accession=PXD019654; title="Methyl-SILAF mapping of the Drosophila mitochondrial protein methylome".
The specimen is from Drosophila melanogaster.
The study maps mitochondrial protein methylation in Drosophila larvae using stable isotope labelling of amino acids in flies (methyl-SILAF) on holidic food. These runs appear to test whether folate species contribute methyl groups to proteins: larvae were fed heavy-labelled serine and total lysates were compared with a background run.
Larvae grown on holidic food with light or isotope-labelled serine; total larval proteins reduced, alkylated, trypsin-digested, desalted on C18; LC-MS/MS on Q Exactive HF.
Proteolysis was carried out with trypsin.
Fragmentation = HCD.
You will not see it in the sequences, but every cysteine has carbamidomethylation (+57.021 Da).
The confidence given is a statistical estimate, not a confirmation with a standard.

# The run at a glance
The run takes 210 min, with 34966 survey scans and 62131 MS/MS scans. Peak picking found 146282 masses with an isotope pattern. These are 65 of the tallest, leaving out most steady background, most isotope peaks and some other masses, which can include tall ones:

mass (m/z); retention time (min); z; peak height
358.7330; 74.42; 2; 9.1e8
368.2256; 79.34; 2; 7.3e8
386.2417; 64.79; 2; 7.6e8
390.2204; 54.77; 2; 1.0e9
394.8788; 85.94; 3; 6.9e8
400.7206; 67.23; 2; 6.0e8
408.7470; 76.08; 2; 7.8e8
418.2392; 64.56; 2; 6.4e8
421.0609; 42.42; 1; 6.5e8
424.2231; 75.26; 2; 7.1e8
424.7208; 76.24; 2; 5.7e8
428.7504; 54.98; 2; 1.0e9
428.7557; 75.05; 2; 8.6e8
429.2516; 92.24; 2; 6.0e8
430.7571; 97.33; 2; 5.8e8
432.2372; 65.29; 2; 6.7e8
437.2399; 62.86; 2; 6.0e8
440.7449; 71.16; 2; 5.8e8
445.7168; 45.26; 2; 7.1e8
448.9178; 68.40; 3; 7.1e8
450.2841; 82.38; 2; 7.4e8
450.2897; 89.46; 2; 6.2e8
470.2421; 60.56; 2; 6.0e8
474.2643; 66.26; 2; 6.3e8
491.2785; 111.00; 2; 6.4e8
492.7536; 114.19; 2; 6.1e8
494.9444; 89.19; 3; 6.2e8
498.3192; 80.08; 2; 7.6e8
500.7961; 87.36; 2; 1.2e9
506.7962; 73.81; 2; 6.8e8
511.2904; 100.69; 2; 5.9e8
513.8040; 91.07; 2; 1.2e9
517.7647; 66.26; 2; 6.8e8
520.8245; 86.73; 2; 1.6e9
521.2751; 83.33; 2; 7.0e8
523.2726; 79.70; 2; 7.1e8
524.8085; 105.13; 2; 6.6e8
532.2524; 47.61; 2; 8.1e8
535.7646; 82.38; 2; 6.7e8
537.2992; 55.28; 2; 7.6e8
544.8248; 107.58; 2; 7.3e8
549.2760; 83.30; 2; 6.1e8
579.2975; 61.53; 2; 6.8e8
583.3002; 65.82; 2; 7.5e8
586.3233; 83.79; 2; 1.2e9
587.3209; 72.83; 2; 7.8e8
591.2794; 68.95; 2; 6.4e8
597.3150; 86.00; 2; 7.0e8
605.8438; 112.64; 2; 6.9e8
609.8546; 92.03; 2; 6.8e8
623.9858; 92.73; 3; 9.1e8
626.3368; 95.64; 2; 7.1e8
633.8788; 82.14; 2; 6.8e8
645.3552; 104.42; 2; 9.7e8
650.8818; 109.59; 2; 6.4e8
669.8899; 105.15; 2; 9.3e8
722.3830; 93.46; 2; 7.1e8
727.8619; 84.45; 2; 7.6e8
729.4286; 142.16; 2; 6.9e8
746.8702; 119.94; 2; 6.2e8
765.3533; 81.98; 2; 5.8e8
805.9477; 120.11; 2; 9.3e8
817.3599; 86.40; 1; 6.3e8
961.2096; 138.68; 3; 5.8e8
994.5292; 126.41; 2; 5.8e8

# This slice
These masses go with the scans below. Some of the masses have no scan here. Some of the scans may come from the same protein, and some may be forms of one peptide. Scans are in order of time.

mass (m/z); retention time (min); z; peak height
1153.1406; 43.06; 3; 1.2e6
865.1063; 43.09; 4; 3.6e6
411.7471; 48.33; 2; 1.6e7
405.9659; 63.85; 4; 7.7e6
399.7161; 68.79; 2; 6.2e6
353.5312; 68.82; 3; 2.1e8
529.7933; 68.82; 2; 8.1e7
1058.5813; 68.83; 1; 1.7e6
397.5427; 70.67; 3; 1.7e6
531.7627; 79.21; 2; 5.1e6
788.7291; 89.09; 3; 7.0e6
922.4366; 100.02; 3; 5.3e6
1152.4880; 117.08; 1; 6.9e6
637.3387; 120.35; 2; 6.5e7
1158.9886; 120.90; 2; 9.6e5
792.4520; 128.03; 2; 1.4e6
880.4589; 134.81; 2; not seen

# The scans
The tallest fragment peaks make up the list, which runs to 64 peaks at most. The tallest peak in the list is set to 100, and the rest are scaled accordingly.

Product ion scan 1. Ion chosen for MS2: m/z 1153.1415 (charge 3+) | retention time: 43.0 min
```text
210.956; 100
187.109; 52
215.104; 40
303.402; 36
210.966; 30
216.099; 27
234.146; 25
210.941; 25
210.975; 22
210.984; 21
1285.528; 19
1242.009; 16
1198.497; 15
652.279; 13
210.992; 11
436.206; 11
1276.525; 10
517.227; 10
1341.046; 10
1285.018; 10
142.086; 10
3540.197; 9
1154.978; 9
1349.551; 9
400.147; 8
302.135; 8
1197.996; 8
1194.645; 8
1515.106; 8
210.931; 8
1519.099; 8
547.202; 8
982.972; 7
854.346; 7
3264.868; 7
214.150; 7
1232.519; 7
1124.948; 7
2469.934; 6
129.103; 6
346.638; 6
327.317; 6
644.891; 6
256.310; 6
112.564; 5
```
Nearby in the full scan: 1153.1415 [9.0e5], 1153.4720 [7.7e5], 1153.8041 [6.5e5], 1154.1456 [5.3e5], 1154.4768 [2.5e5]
Interpreted peaks: 234.146 -> y2; 436.206 -> y4; 652.279 -> y6; 854.346 -> y8; 1197.996 -> y22^2; 1285.018 -> y24^2; 215.104 -> b2; 302.135 -> b3; 517.227 -> b5; 129.103 -> y1-H2O; 1276.525 -> y24-NH3^2; 187.109 -> a2; 1198.497 -> y22^2 M+1; 1285.528 -> y24^2 M+1
Best candidate: DVSQSDEQSSSTNTTTTTDHTNHESDTDSDSK
Confidence in the match: 0.90

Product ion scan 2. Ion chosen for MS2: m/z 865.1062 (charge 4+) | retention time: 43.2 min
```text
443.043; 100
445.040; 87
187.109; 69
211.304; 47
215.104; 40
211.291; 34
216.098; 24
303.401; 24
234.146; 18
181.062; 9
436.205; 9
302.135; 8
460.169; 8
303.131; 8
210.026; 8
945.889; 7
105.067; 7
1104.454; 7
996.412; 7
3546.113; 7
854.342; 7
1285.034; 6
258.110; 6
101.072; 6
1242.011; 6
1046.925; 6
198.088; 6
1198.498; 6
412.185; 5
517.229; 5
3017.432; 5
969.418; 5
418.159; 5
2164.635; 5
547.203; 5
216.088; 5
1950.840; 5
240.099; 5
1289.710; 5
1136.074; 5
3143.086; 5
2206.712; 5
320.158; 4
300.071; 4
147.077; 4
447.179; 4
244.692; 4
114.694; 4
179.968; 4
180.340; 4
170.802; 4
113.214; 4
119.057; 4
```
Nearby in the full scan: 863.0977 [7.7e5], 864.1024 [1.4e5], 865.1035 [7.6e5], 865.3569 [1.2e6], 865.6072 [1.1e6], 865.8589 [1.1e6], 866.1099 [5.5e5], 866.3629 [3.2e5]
The same neutral mass as scan 1, in a different charge state and at about the same time. Shared peaks include that scan's b2, b3, b5, y2, y4, y8 and y24^2.
Interpreted peaks: 234.146 -> y2; 436.205 -> y4; 854.342 -> y8; 945.889 -> y17^2; 996.412 -> y18^2; 1046.925 -> y19^2; 1285.034 -> y24^2; 215.104 -> b2; 302.135 -> b3; 517.229 -> b5; 412.185 -> b4-H2O; 187.109 -> a2; 303.131 -> int. SQS; 418.159 -> int. SQSD; 460.169 -> int. QSDE; 101.072 -> Q immonium
Best candidate: DVSQSDEQSSSTNTTTTTDHTNHESDTDSDSK
Confidence in the match: 0.90

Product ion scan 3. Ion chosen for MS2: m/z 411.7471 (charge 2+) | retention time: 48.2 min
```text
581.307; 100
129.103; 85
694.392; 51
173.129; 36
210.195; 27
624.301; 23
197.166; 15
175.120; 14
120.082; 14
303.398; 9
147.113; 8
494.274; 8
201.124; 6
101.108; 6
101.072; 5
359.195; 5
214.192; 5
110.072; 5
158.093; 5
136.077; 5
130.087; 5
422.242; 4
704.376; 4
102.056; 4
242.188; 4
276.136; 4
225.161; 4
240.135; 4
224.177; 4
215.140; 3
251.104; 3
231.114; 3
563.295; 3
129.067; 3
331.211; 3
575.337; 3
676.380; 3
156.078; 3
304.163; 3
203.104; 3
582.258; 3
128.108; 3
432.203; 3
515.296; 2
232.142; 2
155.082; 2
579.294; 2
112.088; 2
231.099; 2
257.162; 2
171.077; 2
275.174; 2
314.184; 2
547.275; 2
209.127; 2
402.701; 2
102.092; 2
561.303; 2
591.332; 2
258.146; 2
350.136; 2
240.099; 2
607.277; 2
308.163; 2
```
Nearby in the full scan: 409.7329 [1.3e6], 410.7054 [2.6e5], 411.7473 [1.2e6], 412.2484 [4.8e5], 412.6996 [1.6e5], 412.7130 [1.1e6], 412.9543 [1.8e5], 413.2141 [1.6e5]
Interpreted peaks: 175.120 -> y1; 232.142 -> y2; 331.211 -> y3; 494.274 -> y4; 581.307 -> y5; 694.392 -> y6; 242.188 -> b2; 158.093 -> y1-NH3; 314.184 -> y3-NH3; 563.295 -> y5-H2O; 676.380 -> y6-H2O; 224.177 -> b2-H2O; 225.161 -> b2-NH3; 101.108 -> a1; 214.192 -> a2; 112.088 -> R-NH3 immonium; 136.077 -> Y immonium
Best candidate: KISYVGR
Confidence in the match: 0.99

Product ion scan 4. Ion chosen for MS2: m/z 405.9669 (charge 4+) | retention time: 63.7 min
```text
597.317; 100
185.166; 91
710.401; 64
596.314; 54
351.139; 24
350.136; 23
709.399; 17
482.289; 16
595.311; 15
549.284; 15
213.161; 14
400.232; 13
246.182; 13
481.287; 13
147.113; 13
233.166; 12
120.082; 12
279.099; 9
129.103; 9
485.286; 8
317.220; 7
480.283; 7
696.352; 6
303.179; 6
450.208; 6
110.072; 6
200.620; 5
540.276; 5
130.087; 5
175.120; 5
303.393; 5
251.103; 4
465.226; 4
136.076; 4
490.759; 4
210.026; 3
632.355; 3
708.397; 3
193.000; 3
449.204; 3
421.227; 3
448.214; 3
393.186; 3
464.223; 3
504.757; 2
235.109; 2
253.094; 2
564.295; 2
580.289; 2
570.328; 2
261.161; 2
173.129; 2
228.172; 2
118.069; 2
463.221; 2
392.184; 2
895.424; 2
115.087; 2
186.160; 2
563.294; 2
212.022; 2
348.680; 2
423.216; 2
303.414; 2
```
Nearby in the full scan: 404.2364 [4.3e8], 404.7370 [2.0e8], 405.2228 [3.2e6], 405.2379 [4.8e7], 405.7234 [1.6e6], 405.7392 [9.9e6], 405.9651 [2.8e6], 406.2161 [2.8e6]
Interpreted peaks: 175.120 -> y1; 303.179 -> y3; 400.232 -> y4; 200.620 -> y4^2; 253.094 -> b2; 895.424 -> b8; 448.214 -> b8^2; 504.757 -> b9^2; 540.276 -> b10^2; 596.314 -> y7-NH3; 709.399 -> y8-NH3; 110.072 -> H immonium; 120.082 -> F immonium
Best candidate: HDFNRPAGIAAAPGAR
Confidence in the match: 0.90

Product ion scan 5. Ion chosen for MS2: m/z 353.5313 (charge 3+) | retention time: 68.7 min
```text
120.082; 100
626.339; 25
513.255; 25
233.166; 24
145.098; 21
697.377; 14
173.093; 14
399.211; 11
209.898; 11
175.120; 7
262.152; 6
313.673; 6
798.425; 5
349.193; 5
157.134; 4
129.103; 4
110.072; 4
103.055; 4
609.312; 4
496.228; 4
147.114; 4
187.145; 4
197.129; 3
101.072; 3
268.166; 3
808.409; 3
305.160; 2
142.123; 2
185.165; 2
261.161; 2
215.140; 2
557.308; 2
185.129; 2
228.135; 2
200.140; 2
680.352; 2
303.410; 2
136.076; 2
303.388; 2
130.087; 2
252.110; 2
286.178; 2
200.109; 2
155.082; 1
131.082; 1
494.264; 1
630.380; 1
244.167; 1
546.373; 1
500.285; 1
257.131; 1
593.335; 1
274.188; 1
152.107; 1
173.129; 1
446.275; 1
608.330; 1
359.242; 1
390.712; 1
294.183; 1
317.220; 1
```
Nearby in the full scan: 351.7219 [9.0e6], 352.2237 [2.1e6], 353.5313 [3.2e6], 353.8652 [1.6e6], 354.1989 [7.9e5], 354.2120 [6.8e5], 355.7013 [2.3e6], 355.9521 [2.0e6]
Interpreted peaks: 175.120 -> y1; 262.152 -> y2; 399.211 -> y3; 200.109 -> y3^2; 513.255 -> y4; 257.131 -> y4^2; 626.339 -> y5; 313.673 -> y5^2; 697.377 -> y6; 349.193 -> y6^2; 798.425 -> y7; 261.161 -> b2; 496.228 -> y4-NH3; 608.330 -> y5-H2O; 609.312 -> y5-NH3; 305.160 -> y5-NH3^2; 680.352 -> y6-NH3; 390.712 -> b7-NH3^2; 233.166 -> a2; 145.098 -> int. TA-CO; 155.082 -> int. TA-H2O; 157.134 -> int. AL-CO; 173.093 -> int. TA; 185.129 -> int. AL; 187.145 -> int. LT-CO; 197.129 -> int. LT-H2O; 200.140 -> int. LN-CO; 215.140 -> int. LT; 228.135 -> int. LN; 252.110 -> int. NH; 268.166 -> int. LTA-H2O; 286.178 -> int. LTA; 110.072 -> H immonium; 120.082 -> F immonium
Best candidate: FLTALNHSR
Confidence in the match: 0.99

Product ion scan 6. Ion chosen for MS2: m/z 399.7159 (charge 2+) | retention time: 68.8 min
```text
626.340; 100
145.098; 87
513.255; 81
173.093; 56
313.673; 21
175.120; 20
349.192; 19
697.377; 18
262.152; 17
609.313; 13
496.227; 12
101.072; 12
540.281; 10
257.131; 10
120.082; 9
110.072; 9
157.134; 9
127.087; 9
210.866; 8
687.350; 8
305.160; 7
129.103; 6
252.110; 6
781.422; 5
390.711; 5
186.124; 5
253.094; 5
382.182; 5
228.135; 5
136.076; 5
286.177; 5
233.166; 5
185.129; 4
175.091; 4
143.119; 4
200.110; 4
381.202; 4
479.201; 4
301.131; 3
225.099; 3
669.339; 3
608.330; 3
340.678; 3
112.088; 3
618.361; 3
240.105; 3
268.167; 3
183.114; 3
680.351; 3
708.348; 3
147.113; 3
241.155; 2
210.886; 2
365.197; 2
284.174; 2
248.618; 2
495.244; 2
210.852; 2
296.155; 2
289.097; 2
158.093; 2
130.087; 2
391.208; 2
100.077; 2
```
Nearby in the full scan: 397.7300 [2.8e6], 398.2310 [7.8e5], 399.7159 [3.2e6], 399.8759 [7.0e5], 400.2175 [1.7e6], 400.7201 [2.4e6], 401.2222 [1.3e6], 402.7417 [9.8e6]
Relative to scan 5, the neutral mass is about 260.15 Da lighter. Shared peaks include that scan's y1, y2, y4, y4^2, y5, y5^2, y6 and y6^2.
Interpreted peaks: 175.120 -> y1; 262.152 -> y2; 513.255 -> y4; 257.131 -> y4^2; 626.340 -> y5; 313.673 -> y5^2; 697.377 -> y6; 349.192 -> y6^2; 173.093 -> b2; 286.177 -> b3; 158.093 -> y1-NH3; 381.202 -> y3-H2O; 382.182 -> y3-NH3; 495.244 -> y4-H2O; 496.227 -> y4-NH3; 248.618 -> y4-NH3^2; 608.330 -> y5-H2O; 609.313 -> y5-NH3; 305.160 -> y5-NH3^2; 680.351 -> y6-NH3; 340.678 -> y6-NH3^2; 268.167 -> b3-H2O; 145.098 -> a2; 390.711 -> precursor-H2O^2; 157.134 -> int. AL-CO; 185.129 -> int. AL; 225.099 -> int. HS; 228.135 -> int. LN; 252.110 -> int. NH; 365.197 -> int. LNH; 110.072 -> H immonium; 112.088 -> R-NH3 immonium
Best candidate: TALNHSR
Confidence in the match: 0.98

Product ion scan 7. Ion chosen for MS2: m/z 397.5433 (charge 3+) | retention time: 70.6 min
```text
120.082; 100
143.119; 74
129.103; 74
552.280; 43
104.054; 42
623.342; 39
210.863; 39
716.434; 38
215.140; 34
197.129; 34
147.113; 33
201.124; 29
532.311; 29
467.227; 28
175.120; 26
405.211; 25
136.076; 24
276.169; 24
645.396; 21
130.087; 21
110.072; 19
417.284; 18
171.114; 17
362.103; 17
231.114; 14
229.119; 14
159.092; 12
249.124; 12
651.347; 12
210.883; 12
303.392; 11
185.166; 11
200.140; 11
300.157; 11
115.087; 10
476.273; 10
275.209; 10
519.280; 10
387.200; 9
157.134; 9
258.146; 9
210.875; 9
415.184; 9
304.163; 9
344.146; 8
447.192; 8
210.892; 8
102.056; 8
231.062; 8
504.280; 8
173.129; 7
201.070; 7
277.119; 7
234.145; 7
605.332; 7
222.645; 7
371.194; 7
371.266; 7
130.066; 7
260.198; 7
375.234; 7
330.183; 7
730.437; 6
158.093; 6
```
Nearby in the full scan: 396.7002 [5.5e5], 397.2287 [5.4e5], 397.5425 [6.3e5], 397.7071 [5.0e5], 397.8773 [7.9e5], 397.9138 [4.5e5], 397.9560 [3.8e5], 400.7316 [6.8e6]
Interpreted peaks: 147.113 -> y1; 275.209 -> y2; 417.284 -> y4; 532.311 -> y5; 645.396 -> y6; 716.434 -> y7; 362.103 -> b3; 129.103 -> y1-H2O; 130.087 -> y1-NH3; 258.146 -> y5-NH3^2; 104.054 -> M immonium
Best candidate: MDDIALDAAKK
Confidence in the match: 0.99

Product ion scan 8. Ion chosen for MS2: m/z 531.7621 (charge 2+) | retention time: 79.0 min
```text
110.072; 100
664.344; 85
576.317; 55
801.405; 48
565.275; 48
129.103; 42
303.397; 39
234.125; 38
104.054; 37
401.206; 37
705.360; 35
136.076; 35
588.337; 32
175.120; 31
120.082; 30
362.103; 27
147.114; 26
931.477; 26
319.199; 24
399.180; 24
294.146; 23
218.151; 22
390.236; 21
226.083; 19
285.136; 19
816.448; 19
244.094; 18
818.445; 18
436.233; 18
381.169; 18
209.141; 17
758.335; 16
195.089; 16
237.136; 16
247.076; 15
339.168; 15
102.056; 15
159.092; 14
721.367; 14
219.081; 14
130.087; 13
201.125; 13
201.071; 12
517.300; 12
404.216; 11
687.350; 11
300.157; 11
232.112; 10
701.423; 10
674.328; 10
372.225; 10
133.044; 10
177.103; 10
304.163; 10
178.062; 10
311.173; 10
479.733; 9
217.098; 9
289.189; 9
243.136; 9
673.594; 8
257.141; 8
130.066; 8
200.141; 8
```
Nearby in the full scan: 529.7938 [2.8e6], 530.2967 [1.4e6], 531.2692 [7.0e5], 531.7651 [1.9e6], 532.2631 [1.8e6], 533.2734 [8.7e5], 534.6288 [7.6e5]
Compared with scan 7, the neutral mass is about 128.10 Da lighter. Recurring here: that scan's b3 and y1. Moved by the same mass: that scan's y4 to 289.189 (y3 here), y5 to 404.216 (y4 here), y6 to 517.300 (y5 here), y7 to 588.337 (y6 here).
Interpreted peaks: 147.114 -> y1; 218.151 -> y2; 289.189 -> y3; 404.216 -> y4; 517.300 -> y5; 588.337 -> y6; 701.423 -> y7; 816.448 -> y8; 931.477 -> y9; 247.076 -> b2; 362.103 -> b3; 129.103 -> y1-H2O; 130.087 -> y1-NH3; 200.141 -> y2-H2O; 201.125 -> y2-NH3; 219.081 -> a2; 300.157 -> int. DIA; 104.054 -> M immonium
Best candidate: MDDIALDAAK
Confidence in the match: 0.99

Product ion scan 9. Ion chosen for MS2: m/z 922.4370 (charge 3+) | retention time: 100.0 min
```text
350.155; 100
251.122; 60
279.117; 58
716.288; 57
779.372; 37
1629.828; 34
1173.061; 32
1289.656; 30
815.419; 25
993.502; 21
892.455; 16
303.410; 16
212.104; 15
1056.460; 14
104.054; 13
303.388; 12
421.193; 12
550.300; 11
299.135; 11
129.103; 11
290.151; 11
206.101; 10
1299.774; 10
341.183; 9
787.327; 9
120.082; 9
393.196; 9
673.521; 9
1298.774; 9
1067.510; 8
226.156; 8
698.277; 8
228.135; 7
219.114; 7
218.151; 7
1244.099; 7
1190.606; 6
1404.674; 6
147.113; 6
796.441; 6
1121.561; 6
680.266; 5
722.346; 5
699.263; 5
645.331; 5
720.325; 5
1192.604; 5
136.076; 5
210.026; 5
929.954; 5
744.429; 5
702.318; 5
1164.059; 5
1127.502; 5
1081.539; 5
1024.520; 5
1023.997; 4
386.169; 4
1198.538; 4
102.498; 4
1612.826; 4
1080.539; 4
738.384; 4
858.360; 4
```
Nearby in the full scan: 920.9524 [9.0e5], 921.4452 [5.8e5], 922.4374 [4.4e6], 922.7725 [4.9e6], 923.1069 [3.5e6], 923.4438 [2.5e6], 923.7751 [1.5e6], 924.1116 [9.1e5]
Interpreted peaks: 147.113 -> y1; 218.151 -> y2; 550.300 -> y5; 722.346 -> y7; 779.372 -> y8; 892.455 -> y9; 993.502 -> y10; 1121.561 -> y11; 1192.604 -> y12; 1289.656 -> y13; 645.331 -> y13^2; 1404.674 -> y14; 1629.828 -> y16; 815.419 -> y16^2; 929.954 -> y19^2; 1023.997 -> y21^2; 1067.510 -> y22^2; 1173.061 -> y24^2; 1244.099 -> y26^2; 279.117 -> b2; 350.155 -> b3; 421.193 -> b4; 129.103 -> y1-H2O; 1164.059 -> y24-H2O^2; 251.122 -> a2; 393.196 -> a4; 212.104 -> int. PN; 219.114 -> int. FA; 226.156 -> int. PK; 228.135 -> int. LGG; 290.151 -> int. FAA; 299.135 -> int. PNS; 341.183 -> int. DPK; 386.169 -> int. PNSS; 104.054 -> M immonium; 120.082 -> F immonium
Best candidate: MFAAPNSSTGGDPKDPAQTLGGDFNAAK
Confidence in the match: 0.99

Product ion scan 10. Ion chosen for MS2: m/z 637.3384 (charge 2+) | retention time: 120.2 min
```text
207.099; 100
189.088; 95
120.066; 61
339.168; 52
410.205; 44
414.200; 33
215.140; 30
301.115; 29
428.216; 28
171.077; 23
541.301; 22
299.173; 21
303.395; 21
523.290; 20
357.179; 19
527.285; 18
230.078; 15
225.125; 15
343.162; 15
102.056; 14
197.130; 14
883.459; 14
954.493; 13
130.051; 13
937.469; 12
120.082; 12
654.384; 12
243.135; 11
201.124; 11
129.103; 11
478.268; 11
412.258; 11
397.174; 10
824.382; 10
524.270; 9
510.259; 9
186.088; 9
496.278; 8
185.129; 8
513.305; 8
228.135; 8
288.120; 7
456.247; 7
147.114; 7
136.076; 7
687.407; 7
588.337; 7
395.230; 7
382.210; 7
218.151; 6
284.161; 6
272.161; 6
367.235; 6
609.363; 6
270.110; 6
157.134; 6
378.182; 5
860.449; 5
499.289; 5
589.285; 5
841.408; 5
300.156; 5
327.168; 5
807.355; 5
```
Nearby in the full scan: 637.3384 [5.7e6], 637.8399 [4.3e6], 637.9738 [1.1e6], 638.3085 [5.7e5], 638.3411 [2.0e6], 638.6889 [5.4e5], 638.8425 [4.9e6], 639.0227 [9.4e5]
Interpreted peaks: 120.066 -> y1; 207.099 -> y2; 243.135 -> b2; 357.179 -> b3; 428.216 -> b4; 541.301 -> b5; 654.384 -> b6; 883.459 -> b8; 954.493 -> b9; 189.088 -> y2-H2O; 225.125 -> b2-H2O; 339.168 -> b3-H2O; 410.205 -> b4-H2O; 523.290 -> b5-H2O; 524.270 -> b5-NH3; 937.469 -> b9-NH3; 102.056 -> a1; 215.140 -> a2; 513.305 -> a5; 157.134 -> int. AL-CO; 185.129 -> int. AL; 186.088 -> int. NA; 201.124 -> int. IS; 228.135 -> int. LN; 230.078 -> int. ND; 272.161 -> int. AIS; 299.173 -> int. LNA; 300.156 -> int. DAI; 301.115 -> int. NDA; 343.162 -> int. LND; 412.258 -> int. LNAL; 414.200 -> int. LNDA; 456.247 -> int. LLND
Best candidate: ELNALLNDAIST
Confidence in the match: 0.99

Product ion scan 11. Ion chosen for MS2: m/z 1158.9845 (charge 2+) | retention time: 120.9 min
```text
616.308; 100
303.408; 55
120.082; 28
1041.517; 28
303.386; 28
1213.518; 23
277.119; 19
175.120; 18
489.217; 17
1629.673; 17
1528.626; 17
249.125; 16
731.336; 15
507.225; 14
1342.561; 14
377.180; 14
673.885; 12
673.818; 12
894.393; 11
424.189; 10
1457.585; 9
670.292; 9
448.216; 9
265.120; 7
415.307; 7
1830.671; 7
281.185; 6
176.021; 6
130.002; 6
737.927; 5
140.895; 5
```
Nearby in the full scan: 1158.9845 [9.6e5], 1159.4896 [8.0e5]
Interpreted peaks: 175.120 -> y1; 377.180 -> y3; 448.216 -> y4; 616.308 -> y6; 731.336 -> y7; 894.393 -> y8; 1213.518 -> y11; 1342.561 -> y12; 1457.585 -> y13; 1528.626 -> y14; 1629.673 -> y15; 277.119 -> b2; 424.189 -> b3; 507.225 -> b4-H2O; 670.292 -> b5-H2O; 249.125 -> a2; 265.120 -> int. TY; 120.082 -> F immonium
Best candidate: EFFTYTADEGDFYDPAASDR
Confidence in the match: 0.99

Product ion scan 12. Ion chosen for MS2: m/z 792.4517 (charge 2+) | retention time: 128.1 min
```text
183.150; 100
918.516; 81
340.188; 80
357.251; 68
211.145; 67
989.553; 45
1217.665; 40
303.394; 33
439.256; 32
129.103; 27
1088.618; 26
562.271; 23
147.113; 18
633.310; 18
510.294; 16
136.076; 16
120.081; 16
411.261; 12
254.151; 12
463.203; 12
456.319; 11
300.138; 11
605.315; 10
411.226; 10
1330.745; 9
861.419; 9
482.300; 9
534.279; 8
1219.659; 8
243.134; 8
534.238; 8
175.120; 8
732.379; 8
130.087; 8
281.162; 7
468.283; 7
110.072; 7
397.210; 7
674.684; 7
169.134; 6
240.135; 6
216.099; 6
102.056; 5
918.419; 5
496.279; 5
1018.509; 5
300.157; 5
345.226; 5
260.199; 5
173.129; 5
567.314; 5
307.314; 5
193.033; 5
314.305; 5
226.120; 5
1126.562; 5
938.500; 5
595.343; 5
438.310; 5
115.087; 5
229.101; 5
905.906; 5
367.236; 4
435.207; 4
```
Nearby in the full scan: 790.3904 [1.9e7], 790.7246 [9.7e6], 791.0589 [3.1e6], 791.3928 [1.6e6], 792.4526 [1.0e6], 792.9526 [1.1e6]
Interpreted peaks: 147.113 -> y1; 260.199 -> y2; 357.251 -> y3; 456.319 -> y4; 918.516 -> y8; 989.553 -> y9; 1088.618 -> y10; 1217.665 -> y11; 1330.745 -> y12; 254.151 -> b3; 367.236 -> b4; 496.279 -> b5; 595.343 -> b6; 130.087 -> y1-NH3; 438.310 -> y4-H2O; 129.103 -> a2; 468.283 -> a5; 300.138 -> int. APM; 300.157 -> int. EVA; 340.188 -> int. PIE; 397.210 -> int. EVAP; 439.256 -> int. VPIE; 463.203 -> int. PMAY; 510.294 -> int. PIEVA; 562.271 -> int. PMAYV; 102.056 -> E immonium; 136.076 -> Y immonium
Best candidate: GVPIEVAPMAYVPIK
Confidence in the match: 0.99

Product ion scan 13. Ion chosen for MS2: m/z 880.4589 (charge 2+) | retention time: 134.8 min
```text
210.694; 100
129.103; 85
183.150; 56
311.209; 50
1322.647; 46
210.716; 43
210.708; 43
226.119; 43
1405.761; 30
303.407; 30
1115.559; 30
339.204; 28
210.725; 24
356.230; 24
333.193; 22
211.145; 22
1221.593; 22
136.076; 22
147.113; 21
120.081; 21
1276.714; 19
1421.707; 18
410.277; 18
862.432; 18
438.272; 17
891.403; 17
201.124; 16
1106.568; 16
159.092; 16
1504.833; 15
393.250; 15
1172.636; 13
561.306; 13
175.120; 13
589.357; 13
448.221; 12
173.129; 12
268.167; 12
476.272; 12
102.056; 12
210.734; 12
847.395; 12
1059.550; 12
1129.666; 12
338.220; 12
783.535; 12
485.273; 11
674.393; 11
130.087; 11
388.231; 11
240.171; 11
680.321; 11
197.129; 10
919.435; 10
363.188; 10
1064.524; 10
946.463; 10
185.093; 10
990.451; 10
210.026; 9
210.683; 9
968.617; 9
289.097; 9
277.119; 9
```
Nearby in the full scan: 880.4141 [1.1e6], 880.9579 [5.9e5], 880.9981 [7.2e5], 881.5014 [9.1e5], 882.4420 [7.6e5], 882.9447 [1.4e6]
Interpreted peaks: 147.113 -> y1; 333.193 -> y2; 448.221 -> y3; 561.306 -> y4; 674.393 -> y5; 1106.568 -> y9; 1221.593 -> y10; 1322.647 -> y11; 1421.707 -> y12; 226.119 -> b3; 339.204 -> b4; 438.272 -> b5; 129.103 -> y1-H2O; 130.087 -> y1-NH3; 311.209 -> a4; 410.277 -> a5; 268.167 -> int. GPI; 120.081 -> F immonium; 159.092 -> W immonium
Best candidate: AGPIVTDNGNFLLDWK
Confidence in the match: 0.99
Probable co-eluting peptide: GAKVEFQDALLLLSEK [z=2] - 356.230 -> b4; 363.188 -> y3; 476.272 -> y4; 485.273 -> b5; 589.357 -> y5; 946.463 -> b9; 1059.550 -> b10; 1172.636 -> b11; 1276.714 -> y11; 1405.761 -> y12; 1504.833 -> y13

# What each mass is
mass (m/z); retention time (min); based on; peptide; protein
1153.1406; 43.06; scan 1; DVSQSDEQSSSTNTTTTTDHTNHESDTDSDSK; Ogdh1
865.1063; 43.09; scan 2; DVSQSDEQSSSTNTTTTTDHTNHESDTDSDSK; Ogdh1
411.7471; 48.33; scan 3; KISYVGR; Ogdh1
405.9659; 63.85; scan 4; HDFNRPAGIAAAPGAR; Ogdh1
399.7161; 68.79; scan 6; TALNHSR; Ogdh1
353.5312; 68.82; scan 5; FLTALNHSR; Ogdh1
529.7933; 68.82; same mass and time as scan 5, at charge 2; FLTALNHSR; Ogdh1
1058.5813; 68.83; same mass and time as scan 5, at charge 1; FLTALNHSR; Ogdh1
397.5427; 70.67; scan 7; MDDIALDAAKK; ribose-5-phosphate isomerase (A9UNB7)
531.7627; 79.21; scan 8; MDDIALDAAK; ribose-5-phosphate isomerase (A9UNB7)
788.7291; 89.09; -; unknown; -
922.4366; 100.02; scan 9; MFAAPNSSTGGDPKDPAQTLGGDFNAAK; Ogdh1
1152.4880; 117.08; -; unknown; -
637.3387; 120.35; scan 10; ELNALLNDAIST; Ogdh1
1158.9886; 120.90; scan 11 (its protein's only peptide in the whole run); EFFTYTADEGDFYDPAASDR; TwdlJ (rests on one peptide)
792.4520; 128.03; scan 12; GVPIEVAPMAYVPIK; ribose-5-phosphate isomerase (A9UNB7)
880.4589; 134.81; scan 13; AGPIVTDNGNFLLDWK; ribose-5-phosphate isomerase (A9UNB7)

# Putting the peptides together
- Scans 1, 2, 3, 4, 5, 6, 9 and 10: 7 peptides of 2-oxoglutarate dehydrogenase, mitochondrial (Ogdh1, A8JNU6). These scans cover residues 965-1005, 1013-1040, 1049-1064, 1071-1077 and 1094-1105 of its 1105 residues.
- Scans 7, 8, 12 and 13: 4 peptides of ribose-5-phosphate isomerase (CG30410, A9UNB7). These scans cover residues 40-50, 182-196 and 216-231 of its 280 residues.